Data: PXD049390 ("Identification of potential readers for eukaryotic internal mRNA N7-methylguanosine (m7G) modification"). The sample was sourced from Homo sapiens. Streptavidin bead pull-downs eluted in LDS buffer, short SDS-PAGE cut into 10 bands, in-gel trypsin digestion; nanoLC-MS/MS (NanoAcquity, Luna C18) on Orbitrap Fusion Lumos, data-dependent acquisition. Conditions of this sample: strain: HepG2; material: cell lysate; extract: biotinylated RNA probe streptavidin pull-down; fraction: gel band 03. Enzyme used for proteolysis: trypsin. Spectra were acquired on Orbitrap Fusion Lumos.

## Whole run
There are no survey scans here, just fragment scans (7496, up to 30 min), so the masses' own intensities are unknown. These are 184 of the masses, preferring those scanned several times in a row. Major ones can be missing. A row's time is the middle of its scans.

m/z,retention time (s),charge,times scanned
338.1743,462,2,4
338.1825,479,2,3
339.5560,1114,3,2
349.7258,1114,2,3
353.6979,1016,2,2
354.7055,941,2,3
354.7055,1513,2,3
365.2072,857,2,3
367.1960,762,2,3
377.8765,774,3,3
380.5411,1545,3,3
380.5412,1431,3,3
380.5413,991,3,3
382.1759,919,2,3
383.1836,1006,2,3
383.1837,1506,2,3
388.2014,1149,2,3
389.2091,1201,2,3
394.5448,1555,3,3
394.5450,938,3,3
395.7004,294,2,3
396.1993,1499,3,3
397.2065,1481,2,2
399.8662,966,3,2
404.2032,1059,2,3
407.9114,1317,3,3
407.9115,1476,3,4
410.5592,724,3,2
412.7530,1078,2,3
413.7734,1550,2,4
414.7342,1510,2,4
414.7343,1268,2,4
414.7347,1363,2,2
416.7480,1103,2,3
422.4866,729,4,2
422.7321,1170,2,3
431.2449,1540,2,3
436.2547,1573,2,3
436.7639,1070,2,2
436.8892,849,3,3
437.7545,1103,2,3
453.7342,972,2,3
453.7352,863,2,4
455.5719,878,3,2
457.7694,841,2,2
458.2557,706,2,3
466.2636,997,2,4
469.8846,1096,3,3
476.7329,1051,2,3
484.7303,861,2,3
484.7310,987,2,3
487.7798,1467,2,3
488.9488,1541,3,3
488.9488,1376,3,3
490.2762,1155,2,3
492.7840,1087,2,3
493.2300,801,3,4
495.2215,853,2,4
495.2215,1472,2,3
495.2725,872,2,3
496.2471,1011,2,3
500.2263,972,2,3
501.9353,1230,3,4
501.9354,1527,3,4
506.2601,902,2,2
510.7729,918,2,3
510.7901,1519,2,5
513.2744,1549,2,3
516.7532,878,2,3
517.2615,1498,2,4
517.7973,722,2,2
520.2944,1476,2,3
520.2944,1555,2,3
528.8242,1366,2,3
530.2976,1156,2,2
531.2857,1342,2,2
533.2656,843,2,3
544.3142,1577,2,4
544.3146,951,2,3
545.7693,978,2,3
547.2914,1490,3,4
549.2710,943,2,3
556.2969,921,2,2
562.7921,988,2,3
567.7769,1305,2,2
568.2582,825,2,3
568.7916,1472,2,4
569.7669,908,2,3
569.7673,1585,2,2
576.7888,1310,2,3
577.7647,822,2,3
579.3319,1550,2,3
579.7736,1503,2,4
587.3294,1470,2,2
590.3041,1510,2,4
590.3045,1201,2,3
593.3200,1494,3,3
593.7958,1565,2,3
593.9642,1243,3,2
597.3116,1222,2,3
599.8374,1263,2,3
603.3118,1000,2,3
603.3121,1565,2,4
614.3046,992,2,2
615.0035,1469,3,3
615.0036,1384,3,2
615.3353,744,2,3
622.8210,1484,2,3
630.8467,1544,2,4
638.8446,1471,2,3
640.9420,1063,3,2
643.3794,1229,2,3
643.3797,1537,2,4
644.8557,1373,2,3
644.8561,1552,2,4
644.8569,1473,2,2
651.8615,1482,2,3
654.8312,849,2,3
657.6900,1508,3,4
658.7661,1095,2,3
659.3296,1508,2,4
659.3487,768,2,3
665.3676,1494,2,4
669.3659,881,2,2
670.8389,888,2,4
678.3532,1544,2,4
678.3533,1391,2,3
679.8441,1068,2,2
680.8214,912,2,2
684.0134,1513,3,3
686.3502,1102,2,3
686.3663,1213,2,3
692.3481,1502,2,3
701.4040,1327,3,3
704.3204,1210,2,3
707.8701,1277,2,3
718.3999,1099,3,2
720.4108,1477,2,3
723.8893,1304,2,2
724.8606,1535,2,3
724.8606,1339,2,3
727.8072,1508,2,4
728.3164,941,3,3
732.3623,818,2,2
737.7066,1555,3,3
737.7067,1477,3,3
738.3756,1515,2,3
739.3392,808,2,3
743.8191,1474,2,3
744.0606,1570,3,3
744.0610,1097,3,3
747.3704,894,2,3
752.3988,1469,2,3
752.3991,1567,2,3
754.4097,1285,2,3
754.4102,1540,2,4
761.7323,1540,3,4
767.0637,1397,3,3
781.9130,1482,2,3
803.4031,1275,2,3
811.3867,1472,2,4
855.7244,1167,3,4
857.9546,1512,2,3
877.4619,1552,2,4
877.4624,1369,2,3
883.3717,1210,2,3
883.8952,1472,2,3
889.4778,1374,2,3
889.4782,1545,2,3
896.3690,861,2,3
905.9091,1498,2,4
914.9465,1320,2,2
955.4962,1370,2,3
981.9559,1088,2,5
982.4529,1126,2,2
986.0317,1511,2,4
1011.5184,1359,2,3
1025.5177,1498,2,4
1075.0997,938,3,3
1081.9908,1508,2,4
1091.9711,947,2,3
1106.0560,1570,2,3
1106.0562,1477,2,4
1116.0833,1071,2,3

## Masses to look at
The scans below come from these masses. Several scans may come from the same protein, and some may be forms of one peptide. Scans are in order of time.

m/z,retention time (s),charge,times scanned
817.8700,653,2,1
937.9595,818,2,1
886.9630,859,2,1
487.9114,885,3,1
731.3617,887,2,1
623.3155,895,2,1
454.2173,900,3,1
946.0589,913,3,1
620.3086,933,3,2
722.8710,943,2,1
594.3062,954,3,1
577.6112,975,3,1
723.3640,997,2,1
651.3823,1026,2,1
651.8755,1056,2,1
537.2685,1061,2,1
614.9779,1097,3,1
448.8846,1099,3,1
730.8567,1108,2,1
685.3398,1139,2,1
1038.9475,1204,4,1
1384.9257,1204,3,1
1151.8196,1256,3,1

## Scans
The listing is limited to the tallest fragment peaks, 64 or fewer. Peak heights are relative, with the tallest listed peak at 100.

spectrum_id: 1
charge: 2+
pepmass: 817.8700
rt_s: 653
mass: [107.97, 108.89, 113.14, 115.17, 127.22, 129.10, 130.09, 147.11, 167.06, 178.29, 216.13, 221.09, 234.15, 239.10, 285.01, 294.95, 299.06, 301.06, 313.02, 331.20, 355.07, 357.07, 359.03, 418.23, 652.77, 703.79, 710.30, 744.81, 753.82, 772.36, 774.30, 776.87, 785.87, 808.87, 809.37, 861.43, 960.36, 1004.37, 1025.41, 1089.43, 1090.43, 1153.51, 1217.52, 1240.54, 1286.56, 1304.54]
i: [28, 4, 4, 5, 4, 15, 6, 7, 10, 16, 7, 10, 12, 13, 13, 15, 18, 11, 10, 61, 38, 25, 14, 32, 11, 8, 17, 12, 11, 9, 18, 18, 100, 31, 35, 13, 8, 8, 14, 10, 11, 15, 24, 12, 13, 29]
Ions assigned: 147.11 y1 +K; 234.15 y2 +S; 331.20 y3 +P; 418.23 y4 +S; 861.43 y8; 774.30 b6; 960.36 b8 +GE; 1089.43 b9 +E; 1217.52 b10 +K; 1304.54 b11 +S; 652.77 b11(2+); 744.81 b13(2+) +PS; 129.10 y1-H2O; 130.09 y1-NH3; 216.13 y2-H2O; 1025.41 b9-CH4SO; 1153.51 b10-CH4SO; 1240.54 b11-CH4SO; 785.87 prec-CH4SO(2+); 808.87 prec-H2O(2+); 809.37 prec-NH3(2+); 1090.43 b9+i
Candidate sequences:
  RPM(+15.99)EEDGEEKSPSK, confident, 99%
Source protein: Interleukin enhancer-binding factor 3 (ILF3, Q12906)

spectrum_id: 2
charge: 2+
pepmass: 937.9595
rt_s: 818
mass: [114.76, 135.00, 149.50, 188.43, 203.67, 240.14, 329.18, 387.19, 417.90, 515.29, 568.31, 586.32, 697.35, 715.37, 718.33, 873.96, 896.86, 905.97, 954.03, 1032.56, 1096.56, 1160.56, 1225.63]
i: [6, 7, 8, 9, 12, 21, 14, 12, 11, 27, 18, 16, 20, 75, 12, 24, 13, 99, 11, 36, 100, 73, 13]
Ions assigned: 1160.56 y10; 387.19 b3 +KEE; 515.29 b4 +K; 586.32 b5 +A; 715.37 b6 +E; 1096.56 y10-CH4SO; 240.14 b2-H2O; 568.31 b5-H2O; 697.35 b6-H2O; 905.97 prec-CH4SO(2+); 329.18 EKA internal
Candidate sequences:
  KEEKAEPPQAM(+15.99)NALM(+15.99)R, fairly confident, 90%
Source protein: Interleukin enhancer-binding factor 3 (ILF3, Q12906)

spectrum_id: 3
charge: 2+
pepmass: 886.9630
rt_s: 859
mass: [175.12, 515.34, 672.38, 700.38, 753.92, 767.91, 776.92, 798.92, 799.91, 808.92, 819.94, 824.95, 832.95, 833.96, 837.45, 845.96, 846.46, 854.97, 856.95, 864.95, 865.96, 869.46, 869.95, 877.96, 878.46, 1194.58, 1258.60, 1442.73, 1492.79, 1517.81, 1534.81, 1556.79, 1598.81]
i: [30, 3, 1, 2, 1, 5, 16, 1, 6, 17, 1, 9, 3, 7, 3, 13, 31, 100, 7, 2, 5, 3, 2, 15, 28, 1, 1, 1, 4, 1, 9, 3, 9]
Ions assigned: 175.12 y1 +R; 515.34 y4 +ALR; 700.38 b7; 1258.60 b13; 1442.73 b15 +AL; 1598.81 b16 +R; 799.91 b16(2+); 1534.81 b16-CH4SO; 672.38 a7; 854.97 prec-CH4SO(2+); 877.96 prec-H2O(2+); 878.46 prec-NH3(2+)
Candidate sequences:
  SIGTANRPM(+15.99)GAGEALRR, fairly confident, 90%
Source protein: Interleukin enhancer-binding factor 3 (ILF3, Q12906)

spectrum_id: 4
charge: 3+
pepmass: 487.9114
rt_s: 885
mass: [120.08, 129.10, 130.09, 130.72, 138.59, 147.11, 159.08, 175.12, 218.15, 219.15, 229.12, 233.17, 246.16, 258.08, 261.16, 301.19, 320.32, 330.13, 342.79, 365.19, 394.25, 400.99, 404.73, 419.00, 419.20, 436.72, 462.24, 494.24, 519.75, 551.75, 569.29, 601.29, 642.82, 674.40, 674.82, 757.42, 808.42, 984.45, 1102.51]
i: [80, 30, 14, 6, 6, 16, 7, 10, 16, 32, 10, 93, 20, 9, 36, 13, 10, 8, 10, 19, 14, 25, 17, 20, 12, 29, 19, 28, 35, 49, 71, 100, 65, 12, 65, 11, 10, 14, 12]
Ions assigned: 147.11 y1 +K; 218.15 y2 +A; 365.19 y3 +M(+15.99); 757.42 y6 +RHV; 436.72 y7(2+) +D; 494.24 y8(2+) +D; 551.75 y9(2+) +N(+0.98); 601.29 y10(2+) +V; 674.82 y11(2+) +F; 261.16 b2 +IF; 129.10 y1-H2O; 130.09 y1-NH3; 301.19 y3-CH4SO; 404.73 y7-CH4SO(2+); 462.24 y8-CH4SO(2+); 519.75 y9-CH4SO(2+); 569.29 y10-CH4SO(2+); 642.82 y11-CH4SO(2+); 233.17 a2; 330.13 VN(+0.98)D internal; 120.08 imm F
Candidate sequences:
  IFVN(+0.98)DDRHVM(+15.99)AK, confident, 99%
Source protein: Interleukin enhancer-binding factor 3 (ILF3, Q12906)

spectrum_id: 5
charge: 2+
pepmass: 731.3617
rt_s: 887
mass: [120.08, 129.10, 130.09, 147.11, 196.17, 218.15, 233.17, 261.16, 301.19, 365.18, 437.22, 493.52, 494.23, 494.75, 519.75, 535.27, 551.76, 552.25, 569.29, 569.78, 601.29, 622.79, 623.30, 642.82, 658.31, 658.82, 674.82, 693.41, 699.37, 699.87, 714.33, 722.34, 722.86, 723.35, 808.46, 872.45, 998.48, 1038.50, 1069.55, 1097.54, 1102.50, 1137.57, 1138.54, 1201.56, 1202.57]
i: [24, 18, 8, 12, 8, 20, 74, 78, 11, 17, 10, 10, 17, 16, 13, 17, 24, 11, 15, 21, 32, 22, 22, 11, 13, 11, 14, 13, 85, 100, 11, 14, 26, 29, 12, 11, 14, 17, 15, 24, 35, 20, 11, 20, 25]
The same neutral mass as scan 4, at another charge and at about the same time. Shared peaks include scan 4's b2, y1, y2, y3, y8(2+), y9(2+), y10(2+) and y11(2+).
Ions assigned: 147.11 y1 +K; 218.15 y2 +A; 365.18 y3 +M(+15.99); 872.45 y7; 494.23 y8(2+) +D; 1102.50 y9 +N(+0.98); 551.76 y9(2+); 1201.56 y10 +V; 601.29 y10(2+); 674.82 y11(2+) +F; 261.16 b2 +IF; 998.48 b8; 1097.54 b9 +V; 622.79 b10(2+) +M(+15.99); 658.31 b11(2+) +A; 129.10 y1-H2O; 130.09 y1-NH3; 301.19 y3-CH4SO; 693.41 y6-CH4SO; 1038.50 y9-CH4SO; 519.75 y9-CH4SO(2+); 1137.57 y10-CH4SO; 569.29 y10-CH4SO(2+); 642.82 y11-CH4SO(2+); 233.17 a2; 1069.55 a9; 699.37 prec-CH4SO(2+); 722.34 prec-H2O(2+); 722.86 prec-NH3(2+); 120.08 imm F; 699.87 prec-CH4SO(2+)+i; 1202.57 y10+i
Candidate sequences:
  IFVN(+0.98)DDRHVM(+15.99)AK, fairly confident, 95%
Source protein: Interleukin enhancer-binding factor 3 (ILF3, Q12906)

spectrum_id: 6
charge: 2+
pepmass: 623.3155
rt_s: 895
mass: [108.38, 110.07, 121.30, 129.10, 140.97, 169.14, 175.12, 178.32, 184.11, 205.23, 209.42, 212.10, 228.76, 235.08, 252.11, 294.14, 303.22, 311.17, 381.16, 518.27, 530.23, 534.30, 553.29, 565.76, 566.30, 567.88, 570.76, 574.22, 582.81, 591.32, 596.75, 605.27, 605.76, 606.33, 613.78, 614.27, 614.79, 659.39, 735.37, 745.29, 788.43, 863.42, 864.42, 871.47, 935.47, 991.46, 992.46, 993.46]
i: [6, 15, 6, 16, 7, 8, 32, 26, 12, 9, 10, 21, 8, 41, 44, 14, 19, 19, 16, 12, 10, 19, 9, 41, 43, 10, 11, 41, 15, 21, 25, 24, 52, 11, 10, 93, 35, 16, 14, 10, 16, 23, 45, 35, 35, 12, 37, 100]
Ions assigned: 175.12 y1 +R; 303.22 y2 +K; 659.39 y5 +LNE; 788.43 y6 +E; 935.47 y7 +M(+15.99); 566.30 y9(2+) +PV; 212.10 b2 +NP; 311.17 b3 +V; 871.47 y7-CH4SO; 534.30 y9-CH4SO(2+); 294.14 b3-NH3; 184.11 a2; 591.32 prec-CH4SO(2+)
Candidate sequences:
  NPVM(+15.99)ELNEKR, confident, 99%
Source protein: Interleukin enhancer-binding factor 3 (ILF3, Q12906) (or a close relative)

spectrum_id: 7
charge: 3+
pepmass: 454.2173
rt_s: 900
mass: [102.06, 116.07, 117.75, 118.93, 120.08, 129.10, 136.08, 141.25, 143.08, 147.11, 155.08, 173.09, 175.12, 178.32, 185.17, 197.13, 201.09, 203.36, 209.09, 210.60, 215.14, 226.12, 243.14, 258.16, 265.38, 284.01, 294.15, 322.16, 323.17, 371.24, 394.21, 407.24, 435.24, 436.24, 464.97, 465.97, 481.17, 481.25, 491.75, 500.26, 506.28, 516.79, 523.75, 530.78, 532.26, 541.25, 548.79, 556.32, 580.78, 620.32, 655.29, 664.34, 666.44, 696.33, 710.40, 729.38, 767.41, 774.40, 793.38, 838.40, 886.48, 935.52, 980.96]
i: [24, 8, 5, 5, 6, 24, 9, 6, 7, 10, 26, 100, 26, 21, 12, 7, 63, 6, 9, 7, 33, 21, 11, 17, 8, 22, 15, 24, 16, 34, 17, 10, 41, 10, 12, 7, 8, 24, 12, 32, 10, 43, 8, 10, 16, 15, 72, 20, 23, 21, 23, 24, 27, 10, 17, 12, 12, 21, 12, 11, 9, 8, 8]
Ions assigned: 175.12 y1 +R; 322.16 y2 +M(+15.99); 435.24 y3 +L; 506.28 y4 +A; 620.32 y5 +N; 838.40 y7 +AM(+15.99); 532.26 y9(2+) +PQ; 580.78 y10(2+) +P; 201.09 b2 +AE; 258.16 y2-CH4SO; 371.24 y3-CH4SO; 556.32 y5-CH4SO; 774.40 y7-CH4SO; 500.26 y9-CH4SO(2+); 523.75 y9-NH3(2+); 548.79 y10-CH4SO(2+); 173.09 a2; 323.17 PPQ internal; 394.21 PPQA internal; 541.25 PPQAM(+15.99) internal; 655.29 PPQAM(+15.99)N internal; 102.06 imm E
Candidate sequences:
  AEPPQAM(+15.99)NALM(+15.99)R, confident, 99%
Source protein: Interleukin enhancer-binding factor 3 (ILF3, Q12906)

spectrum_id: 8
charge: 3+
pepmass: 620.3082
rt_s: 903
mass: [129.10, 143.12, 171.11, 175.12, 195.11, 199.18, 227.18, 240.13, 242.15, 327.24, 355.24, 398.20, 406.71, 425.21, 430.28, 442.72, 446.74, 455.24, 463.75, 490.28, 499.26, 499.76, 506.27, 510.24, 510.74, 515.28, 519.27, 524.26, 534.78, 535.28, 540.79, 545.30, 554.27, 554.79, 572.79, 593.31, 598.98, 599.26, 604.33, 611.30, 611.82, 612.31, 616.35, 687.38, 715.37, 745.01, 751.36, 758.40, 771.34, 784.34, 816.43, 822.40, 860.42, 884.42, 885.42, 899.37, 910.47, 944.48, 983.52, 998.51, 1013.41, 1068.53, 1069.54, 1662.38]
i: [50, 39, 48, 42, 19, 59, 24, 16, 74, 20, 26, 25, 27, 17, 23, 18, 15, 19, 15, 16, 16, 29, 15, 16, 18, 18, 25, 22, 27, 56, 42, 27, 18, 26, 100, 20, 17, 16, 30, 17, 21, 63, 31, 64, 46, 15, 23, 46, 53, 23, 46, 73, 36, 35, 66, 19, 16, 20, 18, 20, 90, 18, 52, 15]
Ions assigned: 175.12 y1 +R; 490.28 y4 +ALM; 604.33 y5 +N; 751.36 y6 +M(+15.99); 822.40 y7 +A; 524.26 y9(2+) +PQ; 572.79 y10(2+) +P; 515.28 b4; 715.37 b6 +AE; 406.71 b7(2+) +P; 455.24 b8(2+) +P; 519.27 b9(2+) +Q; 554.79 b10(2+) +A; 758.40 y7-CH4SO; 540.79 y10-CH4SO(2+); 240.13 b2-H2O; 398.20 b7-NH3(2+); 446.74 b8-NH3(2+); 598.98 prec-CH4SO(3+)
Candidate sequences:
  KEEKAEPPQAM(+15.99)NALMR, confident, 99%
Source protein: Interleukin enhancer-binding factor 3 (ILF3, Q12906)

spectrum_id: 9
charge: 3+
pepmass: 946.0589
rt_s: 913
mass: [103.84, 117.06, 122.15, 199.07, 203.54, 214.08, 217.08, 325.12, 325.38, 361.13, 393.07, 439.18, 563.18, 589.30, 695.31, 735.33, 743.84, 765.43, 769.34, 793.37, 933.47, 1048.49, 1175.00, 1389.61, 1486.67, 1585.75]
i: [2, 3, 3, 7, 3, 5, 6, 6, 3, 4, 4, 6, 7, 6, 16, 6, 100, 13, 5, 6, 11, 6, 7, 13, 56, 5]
Ions assigned: 589.30 y6; 933.47 y9 +SKE; 1048.49 y10 +D; 1389.61 y13 +PED; 695.31 y13(2+); 1486.67 y14 +P; 743.84 y14(2+); 1585.75 y15 +V; 793.37 y15(2+); 735.33 y14-NH3(2+); 214.08 b3-H2O; 117.06 a2; 199.07 SE-H2O internal; 217.08 SE internal; 439.18 PPED internal
Candidate sequences:
  GSSEQAESDNMDVPPEDDSKEGAGEQK, tentative, 60%
Source protein: Interleukin enhancer-binding factor 3 (ILF3, Q12906), if the peptide is right

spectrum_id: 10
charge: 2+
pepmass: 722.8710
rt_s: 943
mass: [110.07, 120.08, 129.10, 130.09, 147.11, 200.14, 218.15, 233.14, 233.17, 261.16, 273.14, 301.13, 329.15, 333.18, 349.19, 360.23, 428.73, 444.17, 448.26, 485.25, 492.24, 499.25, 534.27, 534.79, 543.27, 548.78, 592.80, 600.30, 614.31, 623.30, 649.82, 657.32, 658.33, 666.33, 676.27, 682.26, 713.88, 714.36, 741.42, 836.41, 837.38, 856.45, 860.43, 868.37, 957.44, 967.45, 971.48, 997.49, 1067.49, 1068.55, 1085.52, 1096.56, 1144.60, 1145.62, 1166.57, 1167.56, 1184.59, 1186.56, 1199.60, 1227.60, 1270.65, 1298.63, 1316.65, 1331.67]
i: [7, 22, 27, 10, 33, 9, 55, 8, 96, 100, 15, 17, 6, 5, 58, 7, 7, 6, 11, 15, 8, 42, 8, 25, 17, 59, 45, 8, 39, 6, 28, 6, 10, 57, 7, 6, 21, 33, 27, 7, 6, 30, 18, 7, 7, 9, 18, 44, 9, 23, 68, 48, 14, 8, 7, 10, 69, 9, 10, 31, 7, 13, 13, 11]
Against scan 5, this peptide measures about 16.98 Da lighter. Recurring here: scan 5's b2, y1 and y2. Shifted by that mass, divided by the ion's charge: scan 5's b10(2+) to 614.31, b11(2+) to 649.82, y9 to 1085.52, y9(2+) to 543.27, y10 to 1184.59.
Ions assigned: 147.11 y1 +K; 218.15 y2 +A; 349.19 y3 +M; 448.26 y4 +V; 741.42 y6 +RH; 856.45 y7 +D; 428.73 y7(2+); 971.48 y8 +D; 1085.52 y9 +N; 543.27 y9(2+); 1184.59 y10 +V; 592.80 y10(2+); 1331.67 y11 +F; 666.33 y11(2+); 261.16 b2 +IF; 360.23 b3 +V; 860.43 b7; 997.49 b8 +H; 499.25 b8(2+); 1096.56 b9 +V; 548.78 b9(2+); 1227.60 b10 +M; 614.31 b10(2+); 1298.63 b11 +A; 649.82 b11(2+); 129.10 y1-H2O; 130.09 y1-NH3; 200.14 y2-H2O; 1166.57 y10-H2O; 1167.56 y10-NH3; 657.32 y11-H2O(2+); 233.17 a2; 1199.60 a10; 1270.65 a11; 713.88 prec-H2O(2+); 714.36 prec-NH3(2+); 329.15 VND internal; 444.17 VNDD internal; 110.07 imm H; 120.08 imm F
Candidate sequences:
  IFVNDDRHVMAK, confident, 99%
Source protein: Interleukin enhancer-binding factor 3 (ILF3, Q12906)

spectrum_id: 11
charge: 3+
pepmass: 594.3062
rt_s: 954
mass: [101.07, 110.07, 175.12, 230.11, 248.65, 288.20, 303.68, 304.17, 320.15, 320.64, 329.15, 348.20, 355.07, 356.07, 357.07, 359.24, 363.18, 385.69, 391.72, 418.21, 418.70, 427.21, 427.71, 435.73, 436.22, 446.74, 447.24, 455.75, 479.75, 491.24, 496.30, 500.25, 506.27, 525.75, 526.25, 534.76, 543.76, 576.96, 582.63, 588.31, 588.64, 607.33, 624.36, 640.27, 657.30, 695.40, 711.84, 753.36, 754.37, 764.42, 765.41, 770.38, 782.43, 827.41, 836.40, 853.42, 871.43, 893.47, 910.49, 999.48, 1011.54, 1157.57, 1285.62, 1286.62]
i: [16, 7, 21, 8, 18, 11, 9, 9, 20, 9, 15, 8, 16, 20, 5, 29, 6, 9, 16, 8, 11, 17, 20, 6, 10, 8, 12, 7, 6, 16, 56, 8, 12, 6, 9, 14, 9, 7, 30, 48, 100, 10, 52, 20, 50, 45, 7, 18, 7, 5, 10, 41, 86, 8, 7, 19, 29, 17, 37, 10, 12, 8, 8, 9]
Ions assigned: 175.12 y1 +R; 288.20 y2 +L; 359.24 y3 +A; 496.30 y4 +H; 248.65 y4(2+); 624.36 y5 +Q; 695.40 y6 +A; 348.20 y6(2+); 782.43 y7 +S; 391.72 y7(2+); 910.49 y8 +Q; 455.75 y8(2+); 1011.54 y9 +T; 506.27 y9(2+); 657.30 b5; 329.15 b5(2+); 770.38 b6 +I; 385.69 b6(2+); 871.43 b7 +T; 436.22 b7(2+); 999.48 b8 +Q; 500.25 b8(2+); 543.76 b9(2+) +S; 1157.57 b10 +A; 1285.62 b11 +Q; 711.84 b12(2+) +H; 607.33 y5-NH3; 304.17 y5-NH3(2+); 764.42 y7-H2O; 765.41 y7-NH3; 893.47 y8-NH3; 446.74 y8-H2O(2+); 447.24 y8-NH3(2+); 640.27 b5-NH3; 320.15 b5-H2O(2+); 753.36 b6-NH3; 853.42 b7-H2O; 427.21 b7-H2O(2+); 427.71 b7-NH3(2+); 491.24 b8-H2O(2+); 534.76 b9-H2O(2+); 101.07 a1; 588.31 prec-H2O(3+); 588.64 prec-NH3(3+); 230.11 TQ internal; 110.07 imm H; 1286.62 b11+i
Candidate sequences:
  QQREDITQSAQHALR, confident, 99%
Source protein: Interleukin enhancer-binding factor 3 (ILF3, Q12906)

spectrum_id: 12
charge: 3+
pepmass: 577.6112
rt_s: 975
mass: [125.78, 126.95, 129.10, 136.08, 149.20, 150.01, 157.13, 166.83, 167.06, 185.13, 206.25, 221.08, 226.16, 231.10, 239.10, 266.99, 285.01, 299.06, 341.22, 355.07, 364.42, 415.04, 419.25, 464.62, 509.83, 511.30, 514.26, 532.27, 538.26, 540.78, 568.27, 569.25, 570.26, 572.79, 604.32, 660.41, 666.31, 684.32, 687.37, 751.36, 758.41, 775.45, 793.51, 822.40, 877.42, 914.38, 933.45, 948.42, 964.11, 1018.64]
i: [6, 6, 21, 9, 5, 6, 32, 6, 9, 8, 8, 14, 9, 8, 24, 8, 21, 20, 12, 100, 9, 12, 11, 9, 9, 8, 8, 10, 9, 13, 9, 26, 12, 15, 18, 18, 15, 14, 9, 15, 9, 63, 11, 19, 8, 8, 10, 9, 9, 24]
Against scan 8, the neutral mass is about 128.09 Da lighter. Recurring here: scan 8's y5, y6, y7 and y10(2+).
Ions assigned: 419.25 y3 +LMR; 604.32 y5 +NA; 751.36 y6 +M(+15.99); 822.40 y7 +A; 572.79 y10(2+) +PPQ; 684.32 b6; 540.78 y10-CH4SO(2+); 666.31 b6-H2O; 231.10 a2
Candidate sequences:
  EEKAEPPQAM(+15.99)NALMR, fairly confident, 90%
Source protein: Interleukin enhancer-binding factor 3 (ILF3, Q12906)

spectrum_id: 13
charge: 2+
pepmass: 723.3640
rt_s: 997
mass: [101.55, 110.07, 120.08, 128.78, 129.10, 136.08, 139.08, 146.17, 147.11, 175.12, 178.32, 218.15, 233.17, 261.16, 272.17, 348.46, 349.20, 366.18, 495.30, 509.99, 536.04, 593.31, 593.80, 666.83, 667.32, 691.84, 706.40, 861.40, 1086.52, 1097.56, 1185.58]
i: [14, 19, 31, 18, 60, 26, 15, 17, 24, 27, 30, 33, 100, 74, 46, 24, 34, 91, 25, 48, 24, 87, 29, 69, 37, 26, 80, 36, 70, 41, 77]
Against scan 10, the neutral mass is about 0.99 Da heavier. The peaks in common include scan 10's b2, y1, y2 and y3. Shifted by that mass, divided by the ion's charge: that scan's b9 to 1097.56, y9 to 1086.52, y10 to 1185.58, y11(2+) to 666.83.
Ions assigned: 147.11 y1 +K; 218.15 y2 +A; 349.20 y3 +M; 1086.52 y9; 1185.58 y10 +V; 666.83 y11(2+) +F; 261.16 b2 +IF; 1097.56 b9; 129.10 y1-H2O; 233.17 a2; 110.07 imm H; 120.08 imm F
Candidate sequences:
  IFVN(+0.98)DDRHVMAK, leaning, 75%
Source protein: Interleukin enhancer-binding factor 3 (ILF3, Q12906), if the peptide is right

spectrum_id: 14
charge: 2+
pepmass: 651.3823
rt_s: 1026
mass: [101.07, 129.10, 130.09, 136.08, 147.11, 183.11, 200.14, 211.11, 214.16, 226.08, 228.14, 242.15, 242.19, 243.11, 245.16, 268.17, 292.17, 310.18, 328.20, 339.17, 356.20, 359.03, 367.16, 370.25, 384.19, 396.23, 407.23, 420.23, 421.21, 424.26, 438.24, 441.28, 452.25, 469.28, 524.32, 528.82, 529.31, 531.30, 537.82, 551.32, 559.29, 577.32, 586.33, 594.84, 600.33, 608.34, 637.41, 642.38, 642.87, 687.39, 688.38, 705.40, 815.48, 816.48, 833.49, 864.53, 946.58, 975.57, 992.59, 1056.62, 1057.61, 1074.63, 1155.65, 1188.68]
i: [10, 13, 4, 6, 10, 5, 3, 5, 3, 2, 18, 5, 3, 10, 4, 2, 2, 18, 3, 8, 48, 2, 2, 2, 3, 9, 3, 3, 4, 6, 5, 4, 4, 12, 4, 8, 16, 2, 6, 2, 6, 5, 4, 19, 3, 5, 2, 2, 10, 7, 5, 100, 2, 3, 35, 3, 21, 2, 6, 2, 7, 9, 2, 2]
Ions assigned: 147.11 y1 +K; 310.18 y2 +Y; 438.24 y3 +Q; 551.32 y4 +L; 608.34 y5 +G; 705.40 y6 +P; 833.49 y7 +K; 946.58 y8 +L; 1074.63 y9 +Q; 537.82 y9(2+); 1188.68 y10 +N; 594.84 y10(2+); 228.14 b2 +LN; 356.20 b3 +Q; 469.28 b4 +L; 864.53 b8; 992.59 b9 +Q; 1155.65 b10 +Y; 129.10 y1-H2O; 130.09 y1-NH3; 292.17 y2-H2O; 420.23 y3-H2O; 421.21 y3-NH3; 1057.61 y9-NH3; 529.31 y9-NH3(2+); 586.33 y10-NH3(2+); 211.11 b2-NH3; 339.17 b3-NH3; 452.25 b4-NH3; 424.26 b8-NH3(2+); 975.57 b9-NH3; 200.14 a2; 328.20 a3; 441.28 a4; 642.38 prec-H2O(2+); 642.87 prec-NH3(2+); 214.16 QL-CO internal; 242.15 QL internal; 242.19 LK internal; 243.11 NQ internal; 268.17 PGL internal; 370.25 QLK internal; 396.23 PGLQ internal; 559.29 PGLQY internal; 101.07 imm Q; 136.08 imm Y
Candidate sequences:
  LNQLKPGLQYK, confident, 99%
Source protein: Interleukin enhancer-binding factor 3 (ILF3, Q12906)

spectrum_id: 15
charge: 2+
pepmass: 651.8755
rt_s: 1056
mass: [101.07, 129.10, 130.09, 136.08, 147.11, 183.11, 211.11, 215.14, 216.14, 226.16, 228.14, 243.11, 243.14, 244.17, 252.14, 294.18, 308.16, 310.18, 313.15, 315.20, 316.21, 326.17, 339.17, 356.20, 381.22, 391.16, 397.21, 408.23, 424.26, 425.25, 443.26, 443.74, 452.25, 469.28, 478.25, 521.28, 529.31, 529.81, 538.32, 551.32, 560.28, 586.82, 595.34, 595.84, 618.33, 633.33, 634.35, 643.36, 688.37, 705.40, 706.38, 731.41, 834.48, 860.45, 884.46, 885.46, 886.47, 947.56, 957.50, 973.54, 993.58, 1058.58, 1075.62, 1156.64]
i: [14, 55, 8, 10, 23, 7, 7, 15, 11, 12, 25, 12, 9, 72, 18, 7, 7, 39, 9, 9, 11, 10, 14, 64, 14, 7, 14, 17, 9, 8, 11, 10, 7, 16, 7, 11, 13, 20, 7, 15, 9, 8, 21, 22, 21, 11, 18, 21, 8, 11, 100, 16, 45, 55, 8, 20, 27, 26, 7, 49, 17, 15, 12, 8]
Compared with scan 14, this peptide measures about 0.99 Da heavier. Shared peaks include scan 14's b2, b3, b4, y1 and y2. Shifted by that mass: that scan's b9 to 993.58, b10 to 1156.64, y6 to 706.38, y7 to 834.48, y8 to 947.56.
Ions assigned: 147.11 y1 +K; 310.18 y2 +Y; 706.38 y6; 834.48 y7 +K; 947.56 y8 +L; 1075.62 y9 +Q; 538.32 y9(2+); 595.34 y10(2+) +N; 228.14 b2 +LN; 356.20 b3 +Q; 469.28 b4 +L; 993.58 b9; 1156.64 b10 +Y; 129.10 y1-H2O; 130.09 y1-NH3; 1058.58 y9-NH3; 529.81 y9-NH3(2+); 586.82 y10-NH3(2+); 211.11 b2-NH3; 339.17 b3-NH3; 452.25 b4-NH3; 424.26 b8-NH3(2+); 215.14 LQ(+0.98)-CO internal; 226.16 KP internal; 243.11 NQ internal; 243.14 LQ(+0.98) internal; 397.21 PGLQ(+0.98) internal; 560.28 PGLQ(+0.98)Y internal; 101.07 imm Q; 136.08 imm Y; 595.84 y10(2+)+i
Candidate sequences:
  LNQLKPGLQ(+0.98)YK, fairly confident, 90%
Source protein: Interleukin enhancer-binding factor 3 (ILF3, Q12906)

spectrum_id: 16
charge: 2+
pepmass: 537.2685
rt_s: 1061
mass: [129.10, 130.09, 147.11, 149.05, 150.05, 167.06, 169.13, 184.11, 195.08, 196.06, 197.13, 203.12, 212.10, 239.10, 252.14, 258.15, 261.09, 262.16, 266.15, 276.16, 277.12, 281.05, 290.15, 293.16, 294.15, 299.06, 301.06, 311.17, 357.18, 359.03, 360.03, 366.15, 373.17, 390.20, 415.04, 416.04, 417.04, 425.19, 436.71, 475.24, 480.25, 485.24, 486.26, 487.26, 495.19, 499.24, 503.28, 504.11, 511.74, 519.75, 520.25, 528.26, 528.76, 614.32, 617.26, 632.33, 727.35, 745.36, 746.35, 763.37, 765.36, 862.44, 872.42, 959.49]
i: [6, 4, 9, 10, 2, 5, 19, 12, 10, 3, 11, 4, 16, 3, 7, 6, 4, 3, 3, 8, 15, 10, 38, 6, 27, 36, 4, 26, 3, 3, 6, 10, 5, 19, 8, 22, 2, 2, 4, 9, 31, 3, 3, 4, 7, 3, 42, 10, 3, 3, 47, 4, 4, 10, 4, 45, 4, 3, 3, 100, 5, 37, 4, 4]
Relative to scan 6, this peptide measures about 172.09 Da lighter. The peaks in common include scan 6's b2 and b3. Moved by the same mass, divided by the ion's charge: scan 6's y7 to 763.37 (y6 here), y9(2+) to 480.25 (y8(2+) here).
Ions assigned: 147.11 y1 +K; 276.16 y2 +E; 390.20 y3 +N; 503.28 y4 +L; 632.33 y5 +E; 763.37 y6 +M; 862.44 y7 +V; 959.49 y8 +P; 480.25 y8(2+); 212.10 b2 +NP; 311.17 b3 +V; 129.10 y1-H2O; 130.09 y1-NH3; 258.15 y2-H2O; 373.17 y3-NH3; 486.26 y4-NH3; 614.32 y5-H2O; 745.36 y6-H2O; 195.08 b2-NH3; 293.16 b3-H2O; 294.15 b3-NH3; 425.19 b4-NH3; 184.11 a2; 528.26 prec-H2O(2+); 169.13 PV-CO internal; 197.13 PV internal; 261.09 ME internal; 357.18 ELN internal; 528.76 prec-H2O(2+)+i
Candidate sequences:
  NPVMELNEK, confident, 99%
Source protein: Interleukin enhancer-binding factor 3 (ILF3, Q12906) (or a close relative)

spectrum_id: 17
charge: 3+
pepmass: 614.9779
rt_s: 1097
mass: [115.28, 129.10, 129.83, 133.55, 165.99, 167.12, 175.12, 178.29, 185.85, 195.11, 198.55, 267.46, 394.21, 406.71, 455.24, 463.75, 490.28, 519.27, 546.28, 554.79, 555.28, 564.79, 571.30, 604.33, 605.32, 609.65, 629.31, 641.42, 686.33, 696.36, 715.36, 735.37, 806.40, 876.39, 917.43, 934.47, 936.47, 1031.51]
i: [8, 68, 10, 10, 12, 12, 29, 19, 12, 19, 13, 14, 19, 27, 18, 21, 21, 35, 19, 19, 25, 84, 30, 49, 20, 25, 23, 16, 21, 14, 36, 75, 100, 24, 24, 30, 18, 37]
Against scan 8, the neutral mass is about 15.99 Da lighter. Shared peaks include scan 8's b6, b7(2+), b8(2+), b9(2+), b10(2+), y1, y4 and y5. Moved by the same mass, divided by the ion's charge: that scan's y6 to 735.37, y7 to 806.40, y10(2+) to 564.79.
Ions assigned: 175.12 y1 +R; 490.28 y4 +ALM; 604.33 y5 +N; 735.37 y6 +M; 806.40 y7 +A; 934.47 y8 +Q; 1031.51 y9 +P; 564.79 y10(2+) +P; 629.31 y11(2+) +E; 715.36 b6; 406.71 b7(2+) +P; 455.24 b8(2+) +P; 519.27 b9(2+) +Q; 554.79 b10(2+) +A; 917.43 y8-NH3; 167.12 PP-CO internal; 195.11 PP internal
Candidate sequences:
  KEEKAEPPQAMNALMR, confident, 99%
Source protein: Interleukin enhancer-binding factor 3 (ILF3, Q12906)

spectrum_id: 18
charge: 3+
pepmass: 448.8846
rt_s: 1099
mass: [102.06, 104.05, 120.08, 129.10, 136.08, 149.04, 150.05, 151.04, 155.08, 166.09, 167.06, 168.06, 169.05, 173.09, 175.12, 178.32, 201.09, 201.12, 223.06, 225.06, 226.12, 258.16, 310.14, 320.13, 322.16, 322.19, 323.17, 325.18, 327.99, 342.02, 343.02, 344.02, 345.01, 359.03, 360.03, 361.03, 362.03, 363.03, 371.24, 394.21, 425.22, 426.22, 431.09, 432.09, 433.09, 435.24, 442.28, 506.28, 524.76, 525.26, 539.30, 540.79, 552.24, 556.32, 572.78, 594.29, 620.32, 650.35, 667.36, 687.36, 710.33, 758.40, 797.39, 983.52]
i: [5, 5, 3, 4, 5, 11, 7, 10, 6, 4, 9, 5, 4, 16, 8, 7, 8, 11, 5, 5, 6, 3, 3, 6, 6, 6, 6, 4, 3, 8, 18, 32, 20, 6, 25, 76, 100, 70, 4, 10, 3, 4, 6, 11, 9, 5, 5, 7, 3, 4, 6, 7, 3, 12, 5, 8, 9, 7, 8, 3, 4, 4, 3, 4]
Compared with scan 7, this peptide measures about 16.00 Da lighter. Shared peaks include scan 7's b2, y1, y2, y3, y4 and y5. Moved by the same mass, divided by the ion's charge: scan 7's y10(2+) to 572.78.
Ions assigned: 175.12 y1 +R; 322.16 y2 +M(+15.99); 435.24 y3 +L; 506.28 y4 +A; 620.32 y5 +N; 572.78 y10(2+); 201.09 b2 +AE; 594.29 b6; 258.16 y2-CH4SO; 371.24 y3-CH4SO; 442.28 y4-CH4SO; 556.32 y5-CH4SO; 687.36 y6-CH4SO; 758.40 y7-CH4SO; 540.79 y10-CH4SO(2+); 173.09 a2; 102.06 imm E; 104.05 imm M
Candidate sequences:
  AEPPQAMNALM(+15.99)R, fairly confident, 90%
Source protein: Interleukin enhancer-binding factor 3 (ILF3, Q12906)

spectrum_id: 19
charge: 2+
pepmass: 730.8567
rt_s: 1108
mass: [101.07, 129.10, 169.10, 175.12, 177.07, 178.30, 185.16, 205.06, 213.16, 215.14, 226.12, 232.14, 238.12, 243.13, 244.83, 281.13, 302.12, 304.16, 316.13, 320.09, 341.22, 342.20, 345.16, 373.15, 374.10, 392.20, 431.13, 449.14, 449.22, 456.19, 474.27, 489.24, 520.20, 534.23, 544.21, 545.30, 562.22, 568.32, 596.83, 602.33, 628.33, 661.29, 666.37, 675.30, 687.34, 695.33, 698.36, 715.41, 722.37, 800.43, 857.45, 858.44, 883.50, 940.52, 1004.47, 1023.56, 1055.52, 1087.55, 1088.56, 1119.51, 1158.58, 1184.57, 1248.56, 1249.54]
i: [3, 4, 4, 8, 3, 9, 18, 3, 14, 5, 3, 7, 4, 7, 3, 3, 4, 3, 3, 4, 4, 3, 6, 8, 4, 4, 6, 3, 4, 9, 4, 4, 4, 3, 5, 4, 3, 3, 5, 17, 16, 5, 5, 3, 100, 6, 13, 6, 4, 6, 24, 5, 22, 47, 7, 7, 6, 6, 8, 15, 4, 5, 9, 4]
Ions assigned: 175.12 y1 +R; 232.14 y2 +G; 489.24 y5 +GAE; 687.34 y7 +PT; 800.43 y8 +L; 857.45 y9 +G; 1004.47 y10 +M(+15.99); 1119.51 y11 +D; 1248.56 y12 +Q(+0.98); 213.16 b2 +VL; 342.20 b3 +Q(+0.98); 661.29 b6 +DM(+15.99)G; 1055.52 y11-CH4SO; 185.16 a2; 177.07 M(+15.99)G-CO internal; 205.06 M(+15.99)G internal; 215.14 LQ(+0.98)-CO internal; 243.13 LQ(+0.98) internal; 320.09 DM(+15.99)G internal; 449.14 Q(+0.98)DM(+15.99)G internal
Candidate sequences:
  VLQ(+0.98)DM(+15.99)GLPTGAEGR, confident, 99%
Source protein: Interleukin enhancer-binding factor 3 (ILF3, Q12906)

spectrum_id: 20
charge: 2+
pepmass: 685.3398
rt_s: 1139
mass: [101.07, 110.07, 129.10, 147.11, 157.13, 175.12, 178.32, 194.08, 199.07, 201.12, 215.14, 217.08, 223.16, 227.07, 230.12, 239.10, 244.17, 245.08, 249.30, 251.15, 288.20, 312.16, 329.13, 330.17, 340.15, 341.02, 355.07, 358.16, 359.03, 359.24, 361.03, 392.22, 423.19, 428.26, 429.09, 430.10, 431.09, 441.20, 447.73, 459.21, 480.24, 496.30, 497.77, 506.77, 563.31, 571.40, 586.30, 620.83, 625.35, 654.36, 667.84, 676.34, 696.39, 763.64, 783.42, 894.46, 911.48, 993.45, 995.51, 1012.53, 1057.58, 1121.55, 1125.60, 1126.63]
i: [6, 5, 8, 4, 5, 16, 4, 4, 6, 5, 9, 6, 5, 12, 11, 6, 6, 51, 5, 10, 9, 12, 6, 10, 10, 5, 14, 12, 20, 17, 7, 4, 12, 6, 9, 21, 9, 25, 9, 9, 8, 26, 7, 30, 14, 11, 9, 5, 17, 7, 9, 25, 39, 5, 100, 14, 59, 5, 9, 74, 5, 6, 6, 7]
Relative to scan 11, the neutral mass is about 411.23 Da lighter. The peaks in common include scan 11's y1, y2, y3 and y4.
Ions assigned: 175.12 y1 +R; 288.20 y2 +L; 359.24 y3 +A; 496.30 y4 +H; 625.35 y5 +Q(+0.98); 696.39 y6 +A; 783.42 y7 +S; 392.22 y7(2+); 911.48 y8 +Q; 1012.53 y9 +T; 506.77 y9(2+); 1125.60 y10 +I; 563.31 y10(2+); 620.83 y11(2+) +D; 245.08 b2 +ED; 358.16 b3 +I; 459.21 b4 +T; 894.46 y8-NH3; 447.73 y8-NH3(2+); 995.51 y9-NH3; 497.77 y9-H2O(2+); 227.07 b2-H2O; 340.15 b3-H2O; 441.20 b4-H2O; 993.45 b9-H2O; 217.08 a2; 330.17 a3; 676.34 prec-H2O(2+); 215.14 IT internal; 230.12 TQ internal; 101.07 imm Q; 110.07 imm H
Candidate sequences:
  EDITQSAQ(+0.98)HALR, confident, 99%
Source protein: Interleukin enhancer-binding factor 3 (ILF3, Q12906)

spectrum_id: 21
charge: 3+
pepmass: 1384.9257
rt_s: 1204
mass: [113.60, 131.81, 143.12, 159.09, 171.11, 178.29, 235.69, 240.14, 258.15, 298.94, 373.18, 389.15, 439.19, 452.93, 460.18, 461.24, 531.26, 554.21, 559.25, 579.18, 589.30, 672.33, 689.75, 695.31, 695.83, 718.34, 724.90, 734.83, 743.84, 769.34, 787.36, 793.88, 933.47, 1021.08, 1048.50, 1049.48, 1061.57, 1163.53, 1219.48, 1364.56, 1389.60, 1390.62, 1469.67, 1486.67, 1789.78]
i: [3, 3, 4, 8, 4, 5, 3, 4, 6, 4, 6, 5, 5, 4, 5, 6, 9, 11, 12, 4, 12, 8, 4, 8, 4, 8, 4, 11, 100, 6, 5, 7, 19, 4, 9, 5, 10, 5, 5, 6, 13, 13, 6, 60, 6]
Ions assigned: 461.24 y4; 589.30 y6 +GA; 718.34 y7 +E; 933.47 y9 +SK; 1048.50 y10 +D; 1163.53 y11 +D; 1389.60 y13 +PE; 695.31 y13(2+); 1486.67 y14 +P; 743.84 y14(2+); 171.11 b2 +AV; 258.15 b3 +S; 373.18 b4 +D; 559.25 b5 +W; 672.33 b6 +I; 787.36 b7 +D; 1789.78 b16; 1469.67 y14-NH3; 734.83 y14-H2O(2+); 240.14 b3-H2O; 769.34 b7-H2O; 143.12 a2; 531.26 a5; 389.15 SDW internal; 439.19 PPED internal; 554.21 PPEDD internal; 159.09 imm W
Candidate sequences:
  AVSDWIDEQEKGSSEQAESDNM(+15.99)DVPPEDDSKEGAGEQK, fairly confident, 90%
Source protein: Interleukin enhancer-binding factor 3 (ILF3, Q12906)

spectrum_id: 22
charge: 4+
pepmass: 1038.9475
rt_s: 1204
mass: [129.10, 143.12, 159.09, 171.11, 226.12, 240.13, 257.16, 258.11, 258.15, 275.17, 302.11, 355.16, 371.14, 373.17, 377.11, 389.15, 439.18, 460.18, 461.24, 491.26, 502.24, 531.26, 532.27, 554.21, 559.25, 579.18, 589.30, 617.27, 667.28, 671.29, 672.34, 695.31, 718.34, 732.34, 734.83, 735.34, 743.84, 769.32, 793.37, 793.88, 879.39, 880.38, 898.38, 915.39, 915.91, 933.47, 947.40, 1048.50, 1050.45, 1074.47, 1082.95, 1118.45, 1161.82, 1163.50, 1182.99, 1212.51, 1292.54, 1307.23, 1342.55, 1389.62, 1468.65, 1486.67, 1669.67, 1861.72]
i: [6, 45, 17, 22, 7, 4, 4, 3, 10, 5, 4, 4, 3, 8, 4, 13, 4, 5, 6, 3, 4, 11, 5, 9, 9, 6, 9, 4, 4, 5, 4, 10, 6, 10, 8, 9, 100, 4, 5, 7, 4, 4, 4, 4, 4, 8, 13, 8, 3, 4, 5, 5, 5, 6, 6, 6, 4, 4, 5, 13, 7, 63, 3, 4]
Same neutral mass as scan 21, in a different charge state and at about the same time. Shared peaks include scan 21's y6, y7, y9, y10, y13, y13(2+), y14 and y14(2+).
Ions assigned: 275.17 y2 +QK; 461.24 y4 +GE; 532.27 y5 +A; 589.30 y6 +G; 718.34 y7 +E; 933.47 y9 +SK; 1048.50 y10 +D; 1389.62 y13 +PED; 695.31 y13(2+); 1486.67 y14 +P; 743.84 y14(2+); 793.37 y15(2+) +V; 171.11 b2 +AV; 258.15 b3 +S; 373.17 b4 +D; 559.25 b5 +W; 672.34 b6 +I; 129.10 y1-H2O; 257.16 y2-H2O; 1468.65 y14-H2O; 734.83 y14-H2O(2+); 735.34 y14-NH3(2+); 915.39 y17-H2O(2+); 240.13 b3-H2O; 355.16 b4-H2O; 143.12 a2; 531.26 a5; 258.11 EQ internal; 371.14 SDW-H2O internal; 377.11 DNM(+15.99) internal; 389.15 SDW internal; 439.18 PPED internal; 554.21 PPEDD internal; 159.09 imm W; 793.88 y15(2+)+i
Candidate sequences:
  AVSDWIDEQEKGSSEQAESDNM(+15.99)DVPPEDDSKEGAGEQK, fairly confident, 90%
Source protein: Interleukin enhancer-binding factor 3 (ILF3, Q12906)

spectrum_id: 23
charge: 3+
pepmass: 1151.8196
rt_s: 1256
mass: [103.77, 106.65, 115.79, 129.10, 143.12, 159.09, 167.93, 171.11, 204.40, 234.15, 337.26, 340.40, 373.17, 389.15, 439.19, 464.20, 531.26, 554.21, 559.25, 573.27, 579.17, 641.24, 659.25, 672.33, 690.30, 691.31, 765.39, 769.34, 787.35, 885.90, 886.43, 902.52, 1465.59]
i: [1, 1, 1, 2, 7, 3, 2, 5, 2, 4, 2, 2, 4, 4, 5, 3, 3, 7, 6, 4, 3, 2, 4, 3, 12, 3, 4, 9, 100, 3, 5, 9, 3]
Relative to scan 21, this peptide measures about 699.32 Da lighter. Recurring here: scan 21's b2, b4, b5 and b6. Shifted by that mass: scan 21's y9 to 234.15 (y2 here), y13 to 690.30 (y6 here).
Ions assigned: 234.15 y2 +SK; 464.20 y4 +DD; 690.30 y6 +PE; 886.43 y8 +VP; 171.11 b2 +AV; 373.17 b4 +SD; 559.25 b5 +W; 672.33 b6 +I; 129.10 y1-H2O; 143.12 a2; 531.26 a5; 389.15 SDW internal; 439.19 PPED internal; 554.21 PPEDD internal; 641.24 PPEDDS internal; 159.09 imm W
Candidate sequences:
  AVSDWIDEQEKGSSEQAESDNM(+15.99)DVPPEDDSK, fairly confident, 90%
Source protein: Interleukin enhancer-binding factor 3 (ILF3, Q12906)

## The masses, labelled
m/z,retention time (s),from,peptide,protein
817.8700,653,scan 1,RPM(+15.99)EEDGEEKSPSK,ILF3
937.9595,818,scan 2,KEEKAEPPQAM(+15.99)NALM(+15.99)R,ILF3
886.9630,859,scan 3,SIGTANRPM(+15.99)GAGEALRR,ILF3
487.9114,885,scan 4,IFVN(+0.98)DDRHVM(+15.99)AK,ILF3
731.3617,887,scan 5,IFVN(+0.98)DDRHVM(+15.99)AK,ILF3
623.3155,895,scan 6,NPVM(+15.99)ELNEKR,ILF3 (or a close relative)
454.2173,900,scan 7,AEPPQAM(+15.99)NALM(+15.99)R,ILF3
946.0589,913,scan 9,GSSEQAESDNMDVPPEDDSKEGAGEQK (uncertain),"ILF3, if the peptide is right"
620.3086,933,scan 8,KEEKAEPPQAM(+15.99)NALMR,ILF3
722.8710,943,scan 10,IFVNDDRHVMAK,ILF3
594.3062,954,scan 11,QQREDITQSAQHALR,ILF3
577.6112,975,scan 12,EEKAEPPQAM(+15.99)NALMR,ILF3
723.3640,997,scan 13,IFVN(+0.98)DDRHVMAK (uncertain),"ILF3, if the peptide is right"
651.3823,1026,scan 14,LNQLKPGLQYK,ILF3
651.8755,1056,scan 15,LNQLKPGLQ(+0.98)YK,ILF3
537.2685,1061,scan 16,NPVMELNEK,ILF3 (or a close relative)
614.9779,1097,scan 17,KEEKAEPPQAMNALMR,ILF3
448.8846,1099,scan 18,AEPPQAMNALM(+15.99)R,ILF3
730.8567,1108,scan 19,VLQ(+0.98)DM(+15.99)GLPTGAEGR,ILF3
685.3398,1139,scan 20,EDITQSAQ(+0.98)HALR,ILF3
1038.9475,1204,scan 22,AVSDWIDEQEKGSSEQAESDNM(+15.99)DVPPEDDSKEGAGEQK,ILF3
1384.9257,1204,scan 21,AVSDWIDEQEKGSSEQAESDNM(+15.99)DVPPEDDSKEGAGEQK,ILF3
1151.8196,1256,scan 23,AVSDWIDEQEKGSSEQAESDNM(+15.99)DVPPEDDSK,ILF3

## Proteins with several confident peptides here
- Scans 1, 2, 3, 4, 5, 6, 7, 8, 10, 11, 12, 14, 15, 16, 17, 18, 19, 20, 21, 22 and 23: 14 peptides of Interleukin enhancer-binding factor 3 (ILF3, Q12906). These scans cover residues 6-17, 44-81, 258-274, 309-323, 372-385, 393-419, 461-474 and 527-536 of its 894 residues. 2 of the peptides could also come from a close relative. Scans 9 and 13 may belong here too.